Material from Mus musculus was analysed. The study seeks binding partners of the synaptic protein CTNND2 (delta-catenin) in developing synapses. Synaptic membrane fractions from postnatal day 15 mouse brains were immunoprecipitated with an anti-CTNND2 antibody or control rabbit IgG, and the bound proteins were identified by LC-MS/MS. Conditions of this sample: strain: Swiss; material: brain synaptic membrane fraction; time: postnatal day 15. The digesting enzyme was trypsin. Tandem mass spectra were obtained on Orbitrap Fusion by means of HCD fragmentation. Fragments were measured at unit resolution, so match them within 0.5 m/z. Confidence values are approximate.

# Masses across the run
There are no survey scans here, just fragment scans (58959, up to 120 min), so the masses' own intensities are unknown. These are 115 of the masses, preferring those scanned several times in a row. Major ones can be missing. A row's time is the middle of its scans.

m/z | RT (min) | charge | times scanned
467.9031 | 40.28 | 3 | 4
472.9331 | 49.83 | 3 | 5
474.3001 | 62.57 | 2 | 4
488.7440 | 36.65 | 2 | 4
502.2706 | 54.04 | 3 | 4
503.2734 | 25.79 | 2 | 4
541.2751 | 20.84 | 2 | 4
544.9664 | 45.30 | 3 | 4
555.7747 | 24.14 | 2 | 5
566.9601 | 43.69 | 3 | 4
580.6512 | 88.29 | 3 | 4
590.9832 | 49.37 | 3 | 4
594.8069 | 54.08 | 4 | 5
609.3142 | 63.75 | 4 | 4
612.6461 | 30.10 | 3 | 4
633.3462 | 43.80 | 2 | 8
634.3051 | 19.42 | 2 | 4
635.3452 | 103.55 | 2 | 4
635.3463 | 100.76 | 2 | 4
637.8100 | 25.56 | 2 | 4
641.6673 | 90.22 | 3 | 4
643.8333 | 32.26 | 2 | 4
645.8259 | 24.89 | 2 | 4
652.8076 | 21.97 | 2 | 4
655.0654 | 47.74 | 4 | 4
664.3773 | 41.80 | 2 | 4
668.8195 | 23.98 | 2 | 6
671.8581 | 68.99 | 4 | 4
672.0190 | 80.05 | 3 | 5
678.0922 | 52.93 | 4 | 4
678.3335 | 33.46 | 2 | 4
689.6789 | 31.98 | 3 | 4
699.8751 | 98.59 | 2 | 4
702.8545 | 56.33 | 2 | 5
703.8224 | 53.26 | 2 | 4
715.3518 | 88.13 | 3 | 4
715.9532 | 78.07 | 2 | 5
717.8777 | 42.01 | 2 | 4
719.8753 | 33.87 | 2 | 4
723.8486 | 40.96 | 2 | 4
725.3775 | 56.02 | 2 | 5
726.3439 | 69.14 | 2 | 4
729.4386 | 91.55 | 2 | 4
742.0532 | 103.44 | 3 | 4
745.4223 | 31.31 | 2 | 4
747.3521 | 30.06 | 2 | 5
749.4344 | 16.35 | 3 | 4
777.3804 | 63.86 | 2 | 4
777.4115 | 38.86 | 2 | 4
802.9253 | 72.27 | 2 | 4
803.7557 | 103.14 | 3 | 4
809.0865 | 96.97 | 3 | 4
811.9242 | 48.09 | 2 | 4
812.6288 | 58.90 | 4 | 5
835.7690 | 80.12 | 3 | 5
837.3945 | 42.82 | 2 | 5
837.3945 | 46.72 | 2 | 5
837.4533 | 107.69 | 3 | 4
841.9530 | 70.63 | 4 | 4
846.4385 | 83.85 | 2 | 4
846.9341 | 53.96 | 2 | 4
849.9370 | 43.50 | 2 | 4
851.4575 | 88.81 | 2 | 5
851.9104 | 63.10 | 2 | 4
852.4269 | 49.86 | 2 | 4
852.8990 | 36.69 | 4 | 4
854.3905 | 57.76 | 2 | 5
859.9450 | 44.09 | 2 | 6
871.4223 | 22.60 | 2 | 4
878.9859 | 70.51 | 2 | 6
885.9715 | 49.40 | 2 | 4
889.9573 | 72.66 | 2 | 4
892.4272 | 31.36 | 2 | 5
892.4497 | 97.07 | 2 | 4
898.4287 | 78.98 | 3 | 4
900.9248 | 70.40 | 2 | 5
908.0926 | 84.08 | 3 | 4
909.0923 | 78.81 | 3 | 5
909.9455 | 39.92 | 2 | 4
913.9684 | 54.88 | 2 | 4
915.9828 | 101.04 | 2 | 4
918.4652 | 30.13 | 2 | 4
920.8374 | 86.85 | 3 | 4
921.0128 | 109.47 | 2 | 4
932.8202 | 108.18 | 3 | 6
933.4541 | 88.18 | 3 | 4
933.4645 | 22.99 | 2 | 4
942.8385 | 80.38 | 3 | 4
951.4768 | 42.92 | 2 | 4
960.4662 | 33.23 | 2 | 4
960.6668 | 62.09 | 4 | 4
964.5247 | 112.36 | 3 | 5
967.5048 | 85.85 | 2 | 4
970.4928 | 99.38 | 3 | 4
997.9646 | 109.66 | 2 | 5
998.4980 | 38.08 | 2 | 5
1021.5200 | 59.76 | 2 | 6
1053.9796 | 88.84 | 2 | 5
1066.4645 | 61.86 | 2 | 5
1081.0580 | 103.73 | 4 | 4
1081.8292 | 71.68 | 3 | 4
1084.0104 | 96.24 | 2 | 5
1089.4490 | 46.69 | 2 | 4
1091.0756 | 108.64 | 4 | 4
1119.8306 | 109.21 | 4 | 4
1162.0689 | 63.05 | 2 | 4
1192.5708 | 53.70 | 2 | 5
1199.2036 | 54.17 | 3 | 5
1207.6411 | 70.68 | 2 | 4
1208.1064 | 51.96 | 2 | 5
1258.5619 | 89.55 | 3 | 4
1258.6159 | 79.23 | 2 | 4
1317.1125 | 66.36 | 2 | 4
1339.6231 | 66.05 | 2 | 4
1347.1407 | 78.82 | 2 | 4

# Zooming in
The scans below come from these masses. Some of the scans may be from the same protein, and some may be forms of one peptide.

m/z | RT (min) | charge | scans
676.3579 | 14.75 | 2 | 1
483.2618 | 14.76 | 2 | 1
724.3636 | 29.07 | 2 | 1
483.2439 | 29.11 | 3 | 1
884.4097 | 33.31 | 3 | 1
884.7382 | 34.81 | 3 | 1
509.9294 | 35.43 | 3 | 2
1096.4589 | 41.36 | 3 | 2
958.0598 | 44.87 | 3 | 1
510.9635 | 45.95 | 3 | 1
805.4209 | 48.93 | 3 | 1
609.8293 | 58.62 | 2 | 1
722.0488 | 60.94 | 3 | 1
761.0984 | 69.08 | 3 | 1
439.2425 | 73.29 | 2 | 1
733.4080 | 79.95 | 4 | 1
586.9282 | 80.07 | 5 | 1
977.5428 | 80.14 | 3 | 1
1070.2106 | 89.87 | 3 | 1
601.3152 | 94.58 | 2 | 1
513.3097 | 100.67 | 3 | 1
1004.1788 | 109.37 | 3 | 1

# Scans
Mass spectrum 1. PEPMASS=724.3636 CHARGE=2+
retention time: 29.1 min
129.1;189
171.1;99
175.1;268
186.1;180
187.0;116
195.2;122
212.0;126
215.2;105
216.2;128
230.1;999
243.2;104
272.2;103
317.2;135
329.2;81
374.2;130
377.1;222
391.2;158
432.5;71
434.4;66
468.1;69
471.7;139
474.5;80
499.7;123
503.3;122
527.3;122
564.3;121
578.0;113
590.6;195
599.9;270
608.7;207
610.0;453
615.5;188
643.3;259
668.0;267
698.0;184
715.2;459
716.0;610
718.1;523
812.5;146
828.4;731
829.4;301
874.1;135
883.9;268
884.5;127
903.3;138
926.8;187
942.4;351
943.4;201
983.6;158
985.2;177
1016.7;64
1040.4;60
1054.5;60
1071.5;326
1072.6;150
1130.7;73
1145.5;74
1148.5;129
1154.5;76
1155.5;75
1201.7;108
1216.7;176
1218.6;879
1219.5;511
Potential peptides:
- TQFENPVEEAKR: confident, 99%
Source protein: Membrane-associated guanylate kinase, WW and PDZ domain-containing protein 3 (Magi3, Q9EQJ9)
Fragment annotation: 175.1 = y1 | 212.0 = b2-H2O | 230.1 = b2 | 374.2 = y3 | 377.1 = b3 | 471.7 = y8++ | 503.3 = y4 | 610.0 = y10++ | 715.2 = parent-H2O++ | 828.4 = y7 | 829.4 = y7 13C | 942.4 = y8 | 943.4 = y8 13C | 1054.5 = y9-NH3 | 1071.5 = y9 | 1072.6 = y9 13C | 1145.5 = b10 | 1218.6 = y10 | 1219.5 = y10 13C

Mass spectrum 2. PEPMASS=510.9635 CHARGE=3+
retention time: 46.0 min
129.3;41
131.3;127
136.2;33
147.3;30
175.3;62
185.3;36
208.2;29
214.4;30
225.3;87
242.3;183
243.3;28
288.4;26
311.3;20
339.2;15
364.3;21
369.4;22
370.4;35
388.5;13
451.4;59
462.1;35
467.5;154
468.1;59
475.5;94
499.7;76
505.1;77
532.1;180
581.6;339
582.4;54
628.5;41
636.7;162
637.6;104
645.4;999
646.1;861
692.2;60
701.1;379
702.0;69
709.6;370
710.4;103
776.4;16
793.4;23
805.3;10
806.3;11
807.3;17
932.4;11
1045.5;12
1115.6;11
Potential peptides:
- LQQVIRDNLYLR: confident, 99%
Source protein: Membrane-associated guanylate kinase, WW and PDZ domain-containing protein 3 (Magi3, Q9EQJ9)
Fragment annotation: 136.2 = imm. Y | 175.3 = y1 | 214.4 = a2 | 225.3 = b2-NH3 | 242.3 = b2 | 288.4 = y2 | 370.4 = b3 | 475.5 = y7++ or b8-H2O++ | 532.1 = y8++ or b9-H2O++ | 581.6 = y9++ | 636.7 = y10-H2O++ | 645.4 = y10++ | 709.6 = y11++ | 793.4 = y6

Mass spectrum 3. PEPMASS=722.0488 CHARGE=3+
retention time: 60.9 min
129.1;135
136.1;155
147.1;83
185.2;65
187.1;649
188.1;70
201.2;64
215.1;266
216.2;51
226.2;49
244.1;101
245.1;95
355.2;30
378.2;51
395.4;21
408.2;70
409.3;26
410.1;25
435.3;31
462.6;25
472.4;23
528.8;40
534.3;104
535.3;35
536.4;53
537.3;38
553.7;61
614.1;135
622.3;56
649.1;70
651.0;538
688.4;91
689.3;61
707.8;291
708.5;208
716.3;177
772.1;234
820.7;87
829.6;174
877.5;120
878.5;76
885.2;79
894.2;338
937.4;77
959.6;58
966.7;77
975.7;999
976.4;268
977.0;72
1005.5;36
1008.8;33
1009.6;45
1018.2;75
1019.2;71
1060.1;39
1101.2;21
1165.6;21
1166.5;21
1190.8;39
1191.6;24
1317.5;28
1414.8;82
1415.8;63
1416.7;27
Potential peptides:
- TLYEDKPPNTKDLDVFLR: confident, 99%
Source protein: Membrane-associated guanylate kinase, WW and PDZ domain-containing protein 3 (Magi3, Q9EQJ9)
Fragment annotation: 136.1 = imm. Y | 187.1 = a2 | 215.1 = b2 | 378.2 = b3 | 435.3 = y3 | 534.3 = y4 | 535.3 = y4 13C | 622.3 = b5 | 651.0 = y16+++ | 688.4 = y17+++ | 707.8 = y12++ | 716.3 = parent-H2O+++ | 772.1 = y13++ | 820.7 = y14-H2O++ | 829.6 = y14++ | 877.5 = y7 | 878.5 = y7 13C | 894.2 = y15++ | 975.7 = y16++ | 1005.5 = y8 | 1317.5 = y11 | 1414.8 = y12 | 1415.8 = y12 13C

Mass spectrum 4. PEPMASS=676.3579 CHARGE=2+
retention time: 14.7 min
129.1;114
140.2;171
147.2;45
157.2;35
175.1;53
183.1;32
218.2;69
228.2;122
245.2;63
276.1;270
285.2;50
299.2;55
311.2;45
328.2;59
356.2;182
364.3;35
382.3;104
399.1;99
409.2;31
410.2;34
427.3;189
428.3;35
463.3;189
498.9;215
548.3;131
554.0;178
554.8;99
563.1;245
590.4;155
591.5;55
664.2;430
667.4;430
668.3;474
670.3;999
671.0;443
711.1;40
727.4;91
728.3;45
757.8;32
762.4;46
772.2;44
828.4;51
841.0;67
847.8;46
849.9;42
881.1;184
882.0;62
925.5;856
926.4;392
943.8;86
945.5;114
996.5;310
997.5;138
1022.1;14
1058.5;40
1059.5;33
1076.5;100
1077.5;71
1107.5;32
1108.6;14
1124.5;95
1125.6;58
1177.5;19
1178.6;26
Potential peptides:
- AGVQAPTHGKETR: confident, 99%
Source protein: Uncharacterized protein C11orf87 homolog (Q32M26)
Fragment annotation: 129.1 = b2 | 157.2 = y1-H2O | 175.1 = y1 | 228.2 = b3 | 276.1 = y2 | 328.2 = a4 | 356.2 = b4 | 364.3 = y6++ | 409.2 = b5-H2O | 410.2 = b5-NH3 | 427.3 = b5 | 428.3 = b5 13C | 463.3 = y8++ | 498.9 = y9++ | 563.1 = y10++ | 590.4 = y5 | 591.5 = y5 13C | 667.4 = parent-H2O++ | 668.3 = parent-NH3++ | 727.4 = y6 | 728.3 = y6 13C | 762.4 = b8 | 828.4 = y7 | 925.5 = y8 | 926.4 = y8 13C | 996.5 = y9 | 997.5 = y9 13C | 1058.5 = b11-H2O | 1076.5 = b11 | 1077.5 = b11 13C | 1124.5 = y10 | 1125.6 = y10 13C | 1177.5 = b12

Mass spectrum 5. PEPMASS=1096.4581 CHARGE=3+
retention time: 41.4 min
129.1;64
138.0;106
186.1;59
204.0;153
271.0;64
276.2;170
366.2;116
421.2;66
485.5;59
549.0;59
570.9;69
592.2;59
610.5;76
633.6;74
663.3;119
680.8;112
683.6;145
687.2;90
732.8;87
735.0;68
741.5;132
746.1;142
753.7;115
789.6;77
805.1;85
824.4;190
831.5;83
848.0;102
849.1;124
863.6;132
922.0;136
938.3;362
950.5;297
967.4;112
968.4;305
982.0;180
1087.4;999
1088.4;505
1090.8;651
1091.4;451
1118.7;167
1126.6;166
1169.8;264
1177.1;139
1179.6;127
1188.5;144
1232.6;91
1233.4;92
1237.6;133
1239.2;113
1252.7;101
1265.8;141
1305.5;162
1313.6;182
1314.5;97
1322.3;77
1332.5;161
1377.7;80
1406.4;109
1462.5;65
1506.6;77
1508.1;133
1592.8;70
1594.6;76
Potential peptides:
- MERMDSSLPEEEEDEDKEAVNGSGSMETR: probable, 90%
Source protein: Membrane-associated guanylate kinase, WW and PDZ domain-containing protein 3 (Magi3, Q9EQJ9)
Fragment annotation: 276.2 = y2 | 663.3 = b5 | 824.4 = y8 | 938.3 = y9 | 950.5 = b8 | 1091.4 = y11-NH3 | 1169.8 = y21++ | 1232.6 = b21++ | 1237.6 = y12 | 1305.5 = b11 | 1506.6 = b27++

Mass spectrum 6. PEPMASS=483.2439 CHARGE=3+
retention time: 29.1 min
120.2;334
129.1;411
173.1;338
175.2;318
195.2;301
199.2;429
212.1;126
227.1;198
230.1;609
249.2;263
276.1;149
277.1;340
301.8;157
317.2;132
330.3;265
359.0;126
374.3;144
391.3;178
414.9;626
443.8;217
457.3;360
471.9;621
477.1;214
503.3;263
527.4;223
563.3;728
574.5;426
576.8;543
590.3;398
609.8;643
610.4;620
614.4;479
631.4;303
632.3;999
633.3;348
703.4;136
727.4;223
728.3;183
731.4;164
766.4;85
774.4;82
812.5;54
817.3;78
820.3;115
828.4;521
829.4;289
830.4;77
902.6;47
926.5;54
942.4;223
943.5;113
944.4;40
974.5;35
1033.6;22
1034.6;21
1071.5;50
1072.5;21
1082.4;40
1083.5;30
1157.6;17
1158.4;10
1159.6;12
The same neutral mass as scan 1, in a different charge state and at about the same time. The peaks in common include scan 1's y1, y3, y4, y7, y8, y8++, y9 and y10++.
Potential peptides:
- TQFENPVEEAKR: confident, 99%
Source protein: Membrane-associated guanylate kinase, WW and PDZ domain-containing protein 3 (Magi3, Q9EQJ9)
Fragment annotation: 120.2 = imm. F | 175.2 = y1 | 212.1 = b2-H2O | 230.1 = b2 | 277.1 = y7+++ | 359.0 = b6++ or b3-H2O | 374.3 = y3 | 414.9 = y7++ | 471.9 = y8++ | 503.3 = y4 | 527.4 = y9-H2O++ | 609.8 = y10++ | 632.3 = y5 | 633.3 = y5 13C | 731.4 = y6 | 828.4 = y7 | 829.4 = y7 13C | 942.4 = y8 | 943.5 = y8 13C | 1071.5 = y9 | 1072.5 = y9 13C

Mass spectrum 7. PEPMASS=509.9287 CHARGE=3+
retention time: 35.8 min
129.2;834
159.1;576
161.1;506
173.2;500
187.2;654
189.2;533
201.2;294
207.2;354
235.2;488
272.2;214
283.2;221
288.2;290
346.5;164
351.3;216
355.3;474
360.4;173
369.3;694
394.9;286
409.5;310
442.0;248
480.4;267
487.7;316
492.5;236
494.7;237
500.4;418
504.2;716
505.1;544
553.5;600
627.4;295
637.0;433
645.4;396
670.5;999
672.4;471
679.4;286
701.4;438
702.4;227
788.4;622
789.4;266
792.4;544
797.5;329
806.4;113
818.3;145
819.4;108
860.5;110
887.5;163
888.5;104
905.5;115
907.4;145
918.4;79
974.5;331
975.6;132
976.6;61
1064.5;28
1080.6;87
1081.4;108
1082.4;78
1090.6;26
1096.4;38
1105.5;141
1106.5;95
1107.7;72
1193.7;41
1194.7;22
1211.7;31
Potential peptides:
- STSFMSVSPSKEIK: probable, 90%
Source protein: DEP domain-containing mTOR-interacting protein (Deptor, Q570Y9)
Fragment annotation: 129.2 = y1-H2O | 161.1 = a2 | 189.2 = b2 | 351.3 = y6++ | 369.3 = y10+++ | 394.9 = y7++ | 487.7 = y9++ | 504.2 = parent-H2O+++ | 553.5 = y10++ | 670.5 = y12++ | 701.4 = y6 | 702.4 = y6 13C | 788.4 = y7 | 789.4 = y7 13C | 887.5 = y8 | 888.5 = y8 13C | 974.5 = y9 | 975.6 = y9 13C | 1105.5 = y10 | 1106.5 = y10 13C

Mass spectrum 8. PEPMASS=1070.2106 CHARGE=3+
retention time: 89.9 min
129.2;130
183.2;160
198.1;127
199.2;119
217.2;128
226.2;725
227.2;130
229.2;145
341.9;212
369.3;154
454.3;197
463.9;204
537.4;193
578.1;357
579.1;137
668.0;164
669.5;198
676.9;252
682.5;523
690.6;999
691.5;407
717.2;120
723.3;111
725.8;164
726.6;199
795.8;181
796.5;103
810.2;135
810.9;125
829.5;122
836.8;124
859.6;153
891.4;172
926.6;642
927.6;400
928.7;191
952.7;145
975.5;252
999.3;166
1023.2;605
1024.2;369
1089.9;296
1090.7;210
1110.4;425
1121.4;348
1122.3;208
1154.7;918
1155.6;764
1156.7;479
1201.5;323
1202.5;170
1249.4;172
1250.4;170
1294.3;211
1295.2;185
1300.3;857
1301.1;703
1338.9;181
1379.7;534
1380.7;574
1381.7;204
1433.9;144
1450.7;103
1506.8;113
Potential peptides:
- TDTKENSGSLETINEPIPQPMPFPPSIIR: probable, 90%
Source protein: Membrane-associated guanylate kinase, WW and PDZ domain-containing protein 3 (Magi3, Q9EQJ9)
Fragment annotation: 217.2 = b2 | 341.9 = y6++ | 463.9 = y8++ | 578.1 = y10++ | 682.5 = y6 | 690.6 = y12++ | 795.8 = y14++ | 810.2 = b15++ | 829.5 = y7 | 926.6 = y8 | 927.6 = y8 13C | 1154.7 = y10 | 1155.6 = y10 13C | 1379.7 = y12 | 1380.7 = y12 13C

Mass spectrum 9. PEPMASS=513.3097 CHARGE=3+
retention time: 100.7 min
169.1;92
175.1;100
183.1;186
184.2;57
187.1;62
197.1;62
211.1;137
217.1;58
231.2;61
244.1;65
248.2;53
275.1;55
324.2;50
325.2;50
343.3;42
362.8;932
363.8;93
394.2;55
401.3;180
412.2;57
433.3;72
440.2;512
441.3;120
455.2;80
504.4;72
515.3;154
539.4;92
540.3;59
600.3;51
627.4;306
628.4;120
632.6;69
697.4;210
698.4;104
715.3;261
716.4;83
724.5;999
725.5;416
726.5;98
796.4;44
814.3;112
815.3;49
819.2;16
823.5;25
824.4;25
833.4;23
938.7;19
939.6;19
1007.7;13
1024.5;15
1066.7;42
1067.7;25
Potential peptides:
- QFPVGADVPLLILR: confident, 99%
Source protein: Membrane-associated guanylate kinase, WW and PDZ domain-containing protein 3 (Magi3, Q9EQJ9)
Fragment annotation: 175.1 = y1 | 248.2 = a2 | 362.8 = y6++ | 401.3 = y3 | 412.2 = y7++ | 455.2 = b4-NH3 | 600.3 = b6 | 627.4 = y5 | 628.4 = y5 13C | 697.4 = b7-H2O or y13-NH3++ | 715.3 = b7 | 716.4 = b7 13C | 724.5 = y6 | 725.5 = y6 13C | 796.4 = b8-H2O | 814.3 = b8 | 815.3 = b8 13C | 823.5 = y7 | 938.7 = y8 | 1024.5 = b10 | 1066.7 = y10 | 1067.7 = y10 13C

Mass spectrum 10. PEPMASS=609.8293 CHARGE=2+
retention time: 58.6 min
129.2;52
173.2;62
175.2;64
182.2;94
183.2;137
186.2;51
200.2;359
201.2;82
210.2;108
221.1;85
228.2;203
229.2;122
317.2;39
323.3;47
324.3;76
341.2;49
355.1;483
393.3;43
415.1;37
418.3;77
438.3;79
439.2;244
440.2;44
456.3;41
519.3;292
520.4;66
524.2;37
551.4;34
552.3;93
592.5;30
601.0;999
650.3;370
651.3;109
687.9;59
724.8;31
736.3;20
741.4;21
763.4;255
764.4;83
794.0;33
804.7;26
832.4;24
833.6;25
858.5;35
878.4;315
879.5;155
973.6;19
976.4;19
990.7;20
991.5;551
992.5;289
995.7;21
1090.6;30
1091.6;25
Potential peptides:
- QVLDLMTTAAR: confident, 99%
Source protein: Membrane-associated guanylate kinase, WW and PDZ domain-containing protein 3 (Magi3, Q9EQJ9)
Fragment annotation: 175.2 = y1 | 200.2 = a2 | 210.2 = b2-H2O | 228.2 = b2 | 317.2 = y3 | 323.3 = b3-H2O | 324.3 = b3-NH3 | 341.2 = b3 | 418.3 = y4 | 438.3 = b4-H2O | 439.2 = b4-NH3 | 440.2 = b4-NH3 13C | 456.3 = b4 | 519.3 = y5 | 520.4 = y5 13C | 551.4 = b5-H2O | 552.3 = b5-NH3 | 601.0 = parent-H2O++ | 650.3 = y6 | 651.3 = y6 13C | 763.4 = y7 | 764.4 = y7 13C | 878.4 = y8 | 879.5 = y8 13C | 991.5 = y9 | 992.5 = y9 13C | 1090.6 = y10 | 1091.6 = y10 13C

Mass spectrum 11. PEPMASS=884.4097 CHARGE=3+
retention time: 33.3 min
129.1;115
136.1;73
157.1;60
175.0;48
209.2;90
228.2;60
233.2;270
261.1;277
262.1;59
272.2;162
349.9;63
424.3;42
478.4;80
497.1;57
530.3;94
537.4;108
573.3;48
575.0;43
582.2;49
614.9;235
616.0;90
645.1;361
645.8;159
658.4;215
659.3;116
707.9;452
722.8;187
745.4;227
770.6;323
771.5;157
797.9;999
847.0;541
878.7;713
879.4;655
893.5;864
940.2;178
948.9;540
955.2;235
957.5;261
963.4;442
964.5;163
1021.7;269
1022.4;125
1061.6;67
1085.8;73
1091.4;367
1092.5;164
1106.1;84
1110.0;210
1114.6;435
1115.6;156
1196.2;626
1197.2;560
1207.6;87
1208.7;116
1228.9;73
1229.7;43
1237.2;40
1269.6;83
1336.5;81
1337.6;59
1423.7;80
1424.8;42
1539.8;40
Potential peptides:
- IFYGEKQPEDESHQAFSQNGSPR: confident, 99%
Source protein: Membrane-associated guanylate kinase, WW and PDZ domain-containing protein 3 (Magi3, Q9EQJ9)
Fragment annotation: 136.1 = imm. Y | 157.1 = y1-H2O | 175.0 = y1 | 233.2 = a2 | 261.1 = b2 | 272.2 = y2 | 424.3 = b3 | 530.3 = y5 | 582.2 = a5 | 614.9 = y11++ | 658.4 = y12++ or y6 | 707.9 = b18+++ | 722.8 = y13++ | 745.4 = y7 | 797.9 = y21+++ | 847.0 = y22+++ | 878.7 = parent-H2O+++ | 893.5 = y16++ | 957.5 = y17++ | 963.4 = y9 or b8 | 1021.7 = y18++ | 1061.6 = b18++ | 1085.8 = y19++ | 1091.4 = y10 | 1110.0 = b19-NH3++ or b19-H2O++ | 1114.6 = y20++ | 1196.2 = y21++ | 1207.6 = b10 | 1269.6 = y22++ | 1336.5 = b11 | 1337.6 = b11 13C | 1423.7 = b12 | 1424.8 = b12 13C

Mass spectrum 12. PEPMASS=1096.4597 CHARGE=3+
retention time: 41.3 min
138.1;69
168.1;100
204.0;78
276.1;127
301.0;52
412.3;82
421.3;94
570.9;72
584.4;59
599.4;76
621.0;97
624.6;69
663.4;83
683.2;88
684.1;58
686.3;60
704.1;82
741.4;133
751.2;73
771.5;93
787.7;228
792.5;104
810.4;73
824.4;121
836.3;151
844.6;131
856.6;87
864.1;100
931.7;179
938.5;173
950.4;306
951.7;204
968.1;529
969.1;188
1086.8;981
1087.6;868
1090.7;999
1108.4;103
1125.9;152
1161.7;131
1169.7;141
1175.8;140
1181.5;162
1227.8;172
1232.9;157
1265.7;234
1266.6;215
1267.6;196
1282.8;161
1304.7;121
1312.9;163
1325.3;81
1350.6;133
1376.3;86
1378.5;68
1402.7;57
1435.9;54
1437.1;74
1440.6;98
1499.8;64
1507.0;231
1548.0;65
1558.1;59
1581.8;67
Same precursor as scan 5 and at about the same time. Shared peaks include scan 5's b8, b21++, b27++, y2, y8, y9 and y21++.
Potential peptides:
- MERMDSSLPEEEEDEDKEAVNGSGSMETR: probable, 90%
Source protein: Membrane-associated guanylate kinase, WW and PDZ domain-containing protein 3 (Magi3, Q9EQJ9)
Fragment annotation: 276.1 = y2 | 663.4 = b5 or y6-NH3 | 751.2 = b19+++ | 824.4 = y8 | 938.5 = y9 | 950.4 = b8 | 1108.4 = y11 | 1125.9 = b19++ | 1169.7 = y21++ | 1175.8 = b20++ | 1232.9 = b21++ | 1304.7 = b23++ | 1312.9 = y24++ | 1507.0 = b27++

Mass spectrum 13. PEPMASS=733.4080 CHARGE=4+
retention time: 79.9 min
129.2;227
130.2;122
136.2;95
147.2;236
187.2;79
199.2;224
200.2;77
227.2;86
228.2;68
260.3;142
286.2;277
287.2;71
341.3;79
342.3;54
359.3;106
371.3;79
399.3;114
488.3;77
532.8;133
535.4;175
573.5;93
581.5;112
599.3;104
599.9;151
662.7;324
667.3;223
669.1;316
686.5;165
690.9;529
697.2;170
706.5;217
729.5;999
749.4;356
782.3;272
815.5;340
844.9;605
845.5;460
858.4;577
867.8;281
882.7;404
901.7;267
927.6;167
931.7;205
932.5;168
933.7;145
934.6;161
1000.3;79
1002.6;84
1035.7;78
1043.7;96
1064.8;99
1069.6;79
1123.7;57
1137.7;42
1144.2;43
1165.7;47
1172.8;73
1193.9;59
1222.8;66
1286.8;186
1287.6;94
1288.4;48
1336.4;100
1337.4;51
Potential peptides:
- GDIIKEIYHQNVQNLTHLQVVEVLK: confident, 99%
Source protein: Membrane-associated guanylate kinase, WW and PDZ domain-containing protein 3 (Magi3, Q9EQJ9)
Fragment annotation: 129.2 = y1-H2O | 136.2 = imm. Y | 147.2 = y1 | 260.3 = y2 | 286.2 = b3 | 341.3 = y3-H2O | 359.3 = y3 | 371.3 = a4 | 399.3 = b4 | 488.3 = y4 | 532.8 = y9++ | 535.4 = b9++ | 599.3 = b10++ | 667.3 = y17+++ | 669.1 = b17+++ | 686.5 = y6 | 697.2 = y12++ or b12-H2O++ | 749.4 = b19+++ | 782.3 = b20+++ | 815.5 = b21+++ | 844.9 = y21+++ | 858.4 = b22+++ | 867.8 = y15++ | 882.7 = y22+++ | 927.6 = y8 | 931.7 = y16++ | 1000.3 = y17++ | 1002.6 = b17++ | 1064.8 = y9 | 1069.6 = b9 | 1165.7 = y10 | 1172.8 = b20++ | 1286.8 = b22++ | 1336.4 = b23++

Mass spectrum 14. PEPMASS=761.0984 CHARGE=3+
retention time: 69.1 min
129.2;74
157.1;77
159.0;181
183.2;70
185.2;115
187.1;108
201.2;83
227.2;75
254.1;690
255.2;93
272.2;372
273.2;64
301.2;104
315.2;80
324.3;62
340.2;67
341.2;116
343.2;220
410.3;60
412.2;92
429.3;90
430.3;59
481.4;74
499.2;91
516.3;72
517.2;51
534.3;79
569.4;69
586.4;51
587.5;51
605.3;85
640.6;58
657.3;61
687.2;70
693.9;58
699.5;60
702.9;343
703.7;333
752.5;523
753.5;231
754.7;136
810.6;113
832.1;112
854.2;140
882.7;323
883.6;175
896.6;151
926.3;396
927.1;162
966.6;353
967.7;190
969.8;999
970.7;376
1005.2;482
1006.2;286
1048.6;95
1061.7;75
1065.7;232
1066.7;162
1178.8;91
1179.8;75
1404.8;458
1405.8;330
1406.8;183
Potential peptides:
- ASLASSGSSQPELVTIPLIKGPK via the M+1 peak: confident, 99%
Source protein: Membrane-associated guanylate kinase, WW and PDZ domain-containing protein 3 (Magi3, Q9EQJ9)
Fragment annotation: 129.2 = y1-H2O | 159.0 = b2 | 227.2 = y2-NH3 | 254.1 = b3-H2O | 272.2 = b3 | 301.2 = y3 | 315.2 = a4 | 343.2 = b4 | 412.2 = b5-H2O | 429.3 = y4 | 499.2 = b6-H2O | 693.9 = y13-H2O++ | 699.5 = b15-H2O++ | 702.9 = y13++ | 752.5 = y7 | 753.5 = y7 13C | 810.6 = y15++ | 854.2 = y16++ | 882.7 = y17++ | 926.3 = y18++ | 966.6 = y9 | 967.7 = y9 13C | 969.8 = y19++ | 1005.2 = y20++ | 1048.6 = y10-NH3 | 1061.7 = y21++ | 1065.7 = y10 | 1066.7 = y10 13C | 1178.8 = y11 | 1179.8 = y11 13C | 1404.8 = y13 | 1405.8 = y13 13C

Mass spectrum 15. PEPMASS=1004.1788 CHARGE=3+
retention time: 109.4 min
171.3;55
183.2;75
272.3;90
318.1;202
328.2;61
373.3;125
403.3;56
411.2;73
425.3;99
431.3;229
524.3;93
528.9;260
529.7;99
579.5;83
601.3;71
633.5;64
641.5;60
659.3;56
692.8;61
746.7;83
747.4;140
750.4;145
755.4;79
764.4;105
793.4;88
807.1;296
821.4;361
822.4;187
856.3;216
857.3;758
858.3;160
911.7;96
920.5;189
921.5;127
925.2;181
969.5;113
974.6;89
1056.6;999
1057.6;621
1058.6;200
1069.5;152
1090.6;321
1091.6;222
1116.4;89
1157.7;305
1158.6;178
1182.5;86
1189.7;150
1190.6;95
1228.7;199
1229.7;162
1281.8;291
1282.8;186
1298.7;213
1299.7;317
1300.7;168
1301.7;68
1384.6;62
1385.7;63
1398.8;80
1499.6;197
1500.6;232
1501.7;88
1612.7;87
Potential peptides:
- GYPLPDDSEDPVVDIVAATPVINGQSLTK: probable, 90%
Source protein: Membrane-associated guanylate kinase, WW and PDZ domain-containing protein 3 (Magi3, Q9EQJ9)
Fragment annotation: 318.1 = b3 | 403.3 = a4 | 431.3 = b4 or y4-NH3 | 528.9 = y10++ | 579.5 = y11++ | 633.5 = y6 | 692.8 = b13++ | 747.4 = y7 | 750.4 = b14++ | 807.1 = b15++ | 856.3 = b16++ | 1056.6 = y10 | 1057.6 = y10 13C | 1157.7 = y11 | 1158.6 = y11 13C | 1189.7 = b23++ | 1228.7 = y12 | 1229.7 = y12 13C | 1281.8 = y25-H2O++ or y13-H2O | 1299.7 = y13 | 1300.7 = y13 13C | 1384.6 = b13 | 1385.7 = b13 13C | 1398.8 = y14 | 1499.6 = b14 | 1612.7 = b15

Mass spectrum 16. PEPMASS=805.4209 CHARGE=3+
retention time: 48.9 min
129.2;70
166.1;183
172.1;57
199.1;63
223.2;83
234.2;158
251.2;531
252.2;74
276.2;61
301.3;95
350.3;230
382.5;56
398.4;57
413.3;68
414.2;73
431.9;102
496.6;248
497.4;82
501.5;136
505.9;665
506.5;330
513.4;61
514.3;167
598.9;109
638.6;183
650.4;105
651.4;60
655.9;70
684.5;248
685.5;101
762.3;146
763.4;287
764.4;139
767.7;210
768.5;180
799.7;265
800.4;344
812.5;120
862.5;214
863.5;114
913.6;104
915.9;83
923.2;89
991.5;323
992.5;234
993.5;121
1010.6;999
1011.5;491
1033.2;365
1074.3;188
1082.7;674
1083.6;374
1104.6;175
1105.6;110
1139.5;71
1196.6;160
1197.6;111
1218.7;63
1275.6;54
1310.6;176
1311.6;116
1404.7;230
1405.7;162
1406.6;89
Potential peptides:
- IHVGDQIVEINGEPTQGITHTR: confident, 99%
Source protein: Membrane-associated guanylate kinase, WW and PDZ domain-containing protein 3 (Magi3, Q9EQJ9)
Fragment annotation: 223.2 = a2 | 251.2 = b2 | 276.2 = y2 | 350.3 = b3 | 382.5 = b7++ | 413.3 = y3 | 496.6 = b9++ | 505.9 = y9++ | 514.3 = y4 | 598.9 = y11++ | 638.6 = b12++ | 650.4 = b6 | 655.9 = y12++ | 684.5 = y6 | 685.5 = y6 13C | 763.4 = b7 | 764.4 = b7 13C | 799.7 = parent-H2O+++ | 812.5 = y7 | 862.5 = b8 | 863.5 = b8 13C | 913.6 = y8 | 991.5 = b9 | 1010.6 = y9 | 1011.5 = y9 13C | 1033.2 = y19++ | 1082.7 = y20++ | 1104.6 = b10 | 1105.6 = b10 13C | 1139.5 = y10 | 1196.6 = y11 | 1197.6 = y11 13C | 1218.7 = b11 | 1275.6 = b12 | 1310.6 = y12 | 1311.6 = y12 13C | 1404.7 = b13 | 1405.7 = b13 13C

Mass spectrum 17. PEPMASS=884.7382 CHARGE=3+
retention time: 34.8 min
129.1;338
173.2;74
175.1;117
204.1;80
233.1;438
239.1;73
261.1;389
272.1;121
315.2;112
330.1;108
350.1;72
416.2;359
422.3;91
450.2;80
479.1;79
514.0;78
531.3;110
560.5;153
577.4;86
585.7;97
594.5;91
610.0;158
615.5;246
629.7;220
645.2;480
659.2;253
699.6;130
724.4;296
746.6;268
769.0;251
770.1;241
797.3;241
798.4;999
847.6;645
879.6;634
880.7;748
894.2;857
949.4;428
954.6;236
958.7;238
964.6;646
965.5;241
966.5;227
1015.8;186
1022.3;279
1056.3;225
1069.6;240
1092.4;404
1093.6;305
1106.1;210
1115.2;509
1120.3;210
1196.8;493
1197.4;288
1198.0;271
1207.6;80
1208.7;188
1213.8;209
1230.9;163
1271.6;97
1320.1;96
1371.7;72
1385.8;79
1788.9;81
Relative to scan 11, this peptide measures about 0.99 Da heavier. Shared peaks include scan 11's b2, b10, y1, y2 and y21+++.
Potential peptides:
- IFYGEKQPEDESHQAFSQN[+0.9840]GSPR: confident, 98%
Source protein: Membrane-associated guanylate kinase, WW and PDZ domain-containing protein 3 (Magi3, Q9EQJ9)
Fragment annotation: 175.1 = y1 | 233.1 = a2 | 261.1 = b2 | 272.1 = y2 | 330.1 = y6++ | 416.2 = y4 | 531.3 = y5 | 615.5 = y11++ | 659.2 = y6 | 746.6 = b19+++ | 798.4 = y21+++ | 880.7 = b15++ | 894.2 = y16++ | 964.6 = y9 | 965.5 = y9 13C | 1022.3 = y18++ | 1092.4 = y10 or b9 | 1106.1 = y20-H2O++ | 1115.2 = y20++ | 1196.8 = y21++ | 1207.6 = b10

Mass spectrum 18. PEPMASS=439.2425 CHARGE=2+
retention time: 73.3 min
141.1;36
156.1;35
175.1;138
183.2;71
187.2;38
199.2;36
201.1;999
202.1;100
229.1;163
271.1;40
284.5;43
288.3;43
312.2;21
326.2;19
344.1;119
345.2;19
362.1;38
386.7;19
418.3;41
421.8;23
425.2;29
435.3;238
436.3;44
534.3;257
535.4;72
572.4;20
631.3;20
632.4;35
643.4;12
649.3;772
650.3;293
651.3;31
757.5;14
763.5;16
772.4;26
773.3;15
Potential peptides:
- DLDVFLR: confident, 99%
Source protein: Membrane-associated guanylate kinase, WW and PDZ domain-containing protein 3 (Magi3, Q9EQJ9)
Fragment annotation: 175.1 = y1 | 201.1 = a2 | 229.1 = b2 | 271.1 = y2-NH3 | 288.3 = y2 | 326.2 = b3-H2O | 344.1 = b3 | 418.3 = y3-NH3 | 425.2 = b4-H2O | 435.3 = y3 | 436.3 = y3 13C | 534.3 = y4 | 535.4 = y4 13C | 572.4 = b5-H2O | 631.3 = y5-H2O | 632.4 = y5-NH3 | 649.3 = y5 | 650.3 = y5 13C

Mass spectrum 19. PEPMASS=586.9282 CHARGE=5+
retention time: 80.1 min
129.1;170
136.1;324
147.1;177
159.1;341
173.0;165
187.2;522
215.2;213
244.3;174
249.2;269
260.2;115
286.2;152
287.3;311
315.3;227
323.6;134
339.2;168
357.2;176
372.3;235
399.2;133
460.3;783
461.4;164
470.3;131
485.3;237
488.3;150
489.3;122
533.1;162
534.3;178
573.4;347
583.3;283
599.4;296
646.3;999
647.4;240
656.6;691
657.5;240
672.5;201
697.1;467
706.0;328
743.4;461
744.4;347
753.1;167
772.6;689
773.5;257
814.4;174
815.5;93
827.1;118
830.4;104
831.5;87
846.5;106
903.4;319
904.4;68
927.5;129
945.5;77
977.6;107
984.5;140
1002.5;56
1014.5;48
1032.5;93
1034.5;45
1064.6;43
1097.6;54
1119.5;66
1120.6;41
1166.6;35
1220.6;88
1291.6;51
Same neutral mass as scan 13, in a different charge state and at about the same time. Recurring here: that scan's b10++, b17++, y1, y2, y4, y8, y9 and y9++.
Potential peptides:
- GDIIKEIYHQNVQNLTHLQVVEVLK: confident, 99%
Source protein: Membrane-associated guanylate kinase, WW and PDZ domain-containing protein 3 (Magi3, Q9EQJ9)
Fragment annotation: 129.1 = y1-H2O | 136.1 = imm. Y | 147.1 = y1 | 173.0 = b2 | 260.2 = y2 | 286.2 = b3 | 399.2 = b4 | 470.3 = y4-H2O | 488.3 = y4 | 533.1 = y9++ | 599.4 = b10++ | 656.6 = b11++ or b6 | 697.1 = y12++ | 706.0 = b12++ | 814.4 = y7 | 815.5 = y7 13C | 827.1 = b14++ | 927.5 = y8 | 1002.5 = b17++ | 1064.6 = y9

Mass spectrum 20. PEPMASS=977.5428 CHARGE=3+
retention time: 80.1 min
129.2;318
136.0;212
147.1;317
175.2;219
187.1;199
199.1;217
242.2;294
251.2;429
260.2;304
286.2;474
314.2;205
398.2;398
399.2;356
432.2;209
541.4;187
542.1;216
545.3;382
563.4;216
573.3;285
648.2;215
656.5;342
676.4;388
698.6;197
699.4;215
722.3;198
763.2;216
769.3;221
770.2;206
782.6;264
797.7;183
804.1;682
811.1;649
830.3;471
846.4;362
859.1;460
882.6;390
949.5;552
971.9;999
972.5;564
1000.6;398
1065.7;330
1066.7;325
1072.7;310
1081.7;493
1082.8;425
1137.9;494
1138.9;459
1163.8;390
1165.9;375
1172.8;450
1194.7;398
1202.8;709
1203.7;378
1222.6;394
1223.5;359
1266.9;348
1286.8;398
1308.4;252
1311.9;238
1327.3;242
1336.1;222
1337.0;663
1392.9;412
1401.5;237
The same neutral mass as scan 19, in a different charge state and at about the same time. Shared peaks include scan 19's b3, y1 and y2.
Potential peptides:
- GDIIKEIYHQNVQNLTHLQVVEVLK: confident, 99%
Source protein: Membrane-associated guanylate kinase, WW and PDZ domain-containing protein 3 (Magi3, Q9EQJ9)
Fragment annotation: 129.2 = y1-H2O | 136.0 = imm. Y | 147.1 = y1 | 242.2 = y2-H2O | 260.2 = y2 | 286.2 = b3 | 656.5 = b6 or b11++ | 769.3 = b7 | 882.6 = y22+++ | 971.9 = parent-H2O+++ | 1081.7 = y18++ | 1165.9 = y10 | 1172.8 = b20++ | 1202.8 = y20++ | 1222.6 = b21++ | 1266.9 = y21++ | 1286.8 = b22++ | 1311.9 = b11 | 1327.3 = b23-H2O++ | 1336.1 = b23++ | 1392.9 = b24++ or y12

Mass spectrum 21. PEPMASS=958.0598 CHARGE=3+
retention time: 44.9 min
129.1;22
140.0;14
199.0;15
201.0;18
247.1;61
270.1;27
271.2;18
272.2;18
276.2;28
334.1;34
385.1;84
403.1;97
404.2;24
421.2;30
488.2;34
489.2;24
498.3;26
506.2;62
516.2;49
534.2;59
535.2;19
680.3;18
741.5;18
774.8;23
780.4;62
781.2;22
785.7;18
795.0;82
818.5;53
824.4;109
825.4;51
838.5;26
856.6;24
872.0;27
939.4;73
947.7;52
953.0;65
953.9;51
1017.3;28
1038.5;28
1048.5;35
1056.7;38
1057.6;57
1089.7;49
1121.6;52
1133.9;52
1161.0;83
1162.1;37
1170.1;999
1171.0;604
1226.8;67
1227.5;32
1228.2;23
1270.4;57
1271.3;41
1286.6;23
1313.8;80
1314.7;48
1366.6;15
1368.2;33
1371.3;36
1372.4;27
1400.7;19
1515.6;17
Compared with scan 5, the neutral mass is about 415.19 Da lighter. The peaks in common include that scan's y2, y8 and y21++.
Potential peptides:
- MDSSLPEEEEDEDKEAVN[+0.9840]GSGSMETR: probable, 95%
Source protein: Membrane-associated guanylate kinase, WW and PDZ domain-containing protein 3 (Magi3, Q9EQJ9)
Fragment annotation: 247.1 = b2 | 276.2 = y2 | 334.1 = b3 | 403.1 = b4-H2O | 404.2 = b4-H2O 13C | 421.2 = b4 | 506.2 = a5 | 516.2 = b5-H2O | 534.2 = b5 | 535.2 = b5 13C | 680.3 = y6 | 824.4 = y8 | 825.4 = y8 13C | 939.4 = y9 | 1038.5 = y10 | 1121.6 = y20++ | 1161.0 = y21-H2O++ | 1170.1 = y21++ | 1226.8 = y22++ | 1313.8 = y24++ | 1366.6 = y13 | 1371.3 = y25++

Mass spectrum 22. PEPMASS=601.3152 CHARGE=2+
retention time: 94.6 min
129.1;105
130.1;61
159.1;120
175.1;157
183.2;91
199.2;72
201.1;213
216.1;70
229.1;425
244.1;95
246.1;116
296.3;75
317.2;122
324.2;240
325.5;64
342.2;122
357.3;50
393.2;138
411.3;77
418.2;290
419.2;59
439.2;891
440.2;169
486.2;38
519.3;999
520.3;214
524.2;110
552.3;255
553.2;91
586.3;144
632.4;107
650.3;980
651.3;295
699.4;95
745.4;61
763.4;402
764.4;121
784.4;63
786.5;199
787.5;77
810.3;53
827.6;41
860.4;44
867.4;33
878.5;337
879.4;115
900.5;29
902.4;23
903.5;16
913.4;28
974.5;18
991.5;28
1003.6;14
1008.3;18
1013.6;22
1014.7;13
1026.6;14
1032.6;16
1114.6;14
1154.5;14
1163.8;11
Against scan 10, this peptide measures about 17.03 Da lighter. Recurring here: scan 10's y1, y3, y4, y5, y6, y7, y8 and y9. Shifted by that mass: that scan's b3 to 324.2, b4 to 439.2.
Potential peptides:
- [-17.0265]-QVLDLMTTAAR: confident, 99%
Source protein: Membrane-associated guanylate kinase, WW and PDZ domain-containing protein 3 (Magi3, Q9EQJ9)
Fragment annotation: 175.1 = y1 | 183.2 = a2 | 229.1 = y2-NH3 | 246.1 = y2 | 296.3 = a3 | 317.2 = y3 | 324.2 = b3 | 411.3 = a4 | 418.2 = y4 | 419.2 = y4 13C | 439.2 = b4 | 440.2 = b4 13C | 519.3 = y5 | 520.3 = y5 13C | 552.3 = b5 | 553.2 = b5 13C | 632.4 = y6-H2O | 650.3 = y6 | 651.3 = y6 13C | 745.4 = y7-H2O | 763.4 = y7 | 764.4 = y7 13C | 784.4 = b7 | 860.4 = y8-H2O | 867.4 = b8-H2O | 878.5 = y8 | 879.4 = y8 13C | 974.5 = y9-NH3 | 991.5 = y9

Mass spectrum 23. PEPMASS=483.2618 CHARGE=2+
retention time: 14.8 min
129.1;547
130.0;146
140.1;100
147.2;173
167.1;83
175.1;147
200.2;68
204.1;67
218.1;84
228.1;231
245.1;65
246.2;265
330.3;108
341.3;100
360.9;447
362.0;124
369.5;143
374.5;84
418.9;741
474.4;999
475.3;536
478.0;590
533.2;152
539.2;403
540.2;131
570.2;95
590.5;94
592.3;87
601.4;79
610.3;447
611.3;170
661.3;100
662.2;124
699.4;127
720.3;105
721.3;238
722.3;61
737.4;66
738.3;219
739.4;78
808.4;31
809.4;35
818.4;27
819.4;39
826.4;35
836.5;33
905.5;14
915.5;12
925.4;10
Compared with scan 4, the neutral mass is about 386.19 Da lighter. Shared peaks include scan 4's b3. Moved by the same mass: scan 4's y5 to 204.1 (y2 here), y6 to 341.3 (y3 here), y8 to 539.2 (y5 here), y9 to 610.3 (y6 here), y10 to 738.3 (y7 here).
Potential peptides:
- AGVQAPTHGK: confident, 99%
Source protein: Uncharacterized protein C11orf87 homolog (Q32M26)
Fragment annotation: 129.1 = b2 or y1-H2O | 147.2 = y1 | 200.2 = a3 | 204.1 = y2 | 228.1 = b3 | 341.3 = y3 | 360.9 = y7-H2O++ | 474.4 = parent-H2O++ | 539.2 = y5 | 540.2 = y5 13C | 592.3 = y6-H2O | 610.3 = y6 | 611.3 = y6 13C | 720.3 = y7-H2O | 721.3 = y7-NH3 | 722.3 = y7-NH3 13C | 738.3 = y7 | 739.4 = y7 13C

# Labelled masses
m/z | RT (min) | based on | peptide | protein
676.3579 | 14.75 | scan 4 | AGVQAPTHGKETR | Uncharacterized protein C11orf87 homolog (Q32M26)
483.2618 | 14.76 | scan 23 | AGVQAPTHGK | Uncharacterized protein C11orf87 homolog (Q32M26)
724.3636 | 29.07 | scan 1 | TQFENPVEEAKR | Magi3
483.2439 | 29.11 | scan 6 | TQFENPVEEAKR | Magi3
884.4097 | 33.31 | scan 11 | IFYGEKQPEDESHQAFSQNGSPR | Magi3
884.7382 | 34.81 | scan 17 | IFYGEKQPEDESHQAFSQN[+0.9840]GSPR | Magi3
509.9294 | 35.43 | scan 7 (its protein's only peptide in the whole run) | STSFMSVSPSKEIK | Deptor (rests on one peptide)
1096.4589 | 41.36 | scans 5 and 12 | MERMDSSLPEEEEDEDKEAVNGSGSMETR | Magi3
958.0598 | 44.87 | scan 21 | MDSSLPEEEEDEDKEAVN[+0.9840]GSGSMETR | Magi3
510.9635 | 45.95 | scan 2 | LQQVIRDNLYLR | Magi3
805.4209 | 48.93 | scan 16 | IHVGDQIVEINGEPTQGITHTR | Magi3
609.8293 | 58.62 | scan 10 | QVLDLMTTAAR | Magi3
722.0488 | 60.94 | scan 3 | TLYEDKPPNTKDLDVFLR | Magi3
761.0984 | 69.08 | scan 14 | ASLASSGSSQPELVTIPLIKGPK via the M+1 peak | Magi3
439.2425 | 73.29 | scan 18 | DLDVFLR | Magi3
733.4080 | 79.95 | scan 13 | GDIIKEIYHQNVQNLTHLQVVEVLK | Magi3
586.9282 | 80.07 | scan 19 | GDIIKEIYHQNVQNLTHLQVVEVLK | Magi3
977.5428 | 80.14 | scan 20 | GDIIKEIYHQNVQNLTHLQVVEVLK | Magi3
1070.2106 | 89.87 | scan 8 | TDTKENSGSLETINEPIPQPMPFPPSIIR | Magi3
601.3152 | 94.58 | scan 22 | [-17.0265]-QVLDLMTTAAR | Magi3
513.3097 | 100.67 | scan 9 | QFPVGADVPLLILR | Magi3
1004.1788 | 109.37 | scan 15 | GYPLPDDSEDPVVDIVAATPVINGQSLTK | Magi3

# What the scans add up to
- Scans 1, 2, 3, 5, 6, 8, 9, 10, 11, 12, 13, 14, 15, 16, 17, 18, 19, 20, 21 and 22: 14 peptides of Membrane-associated guanylate kinase, WW and PDZ domain-containing protein 3 (Magi3, Q9EQJ9). These scans cover residues 132-143, 231-259, 368-379, 496-524, 567-589, 619-657, 671-699, 716-733, 791-801, 813-835 and 1063-1084 of its 1476 residues.
- Scans 4 and 23: 2 peptides of Uncharacterized protein C11orf87 homolog (Q32M26). These scans cover residues 117-129 of its 199 residues.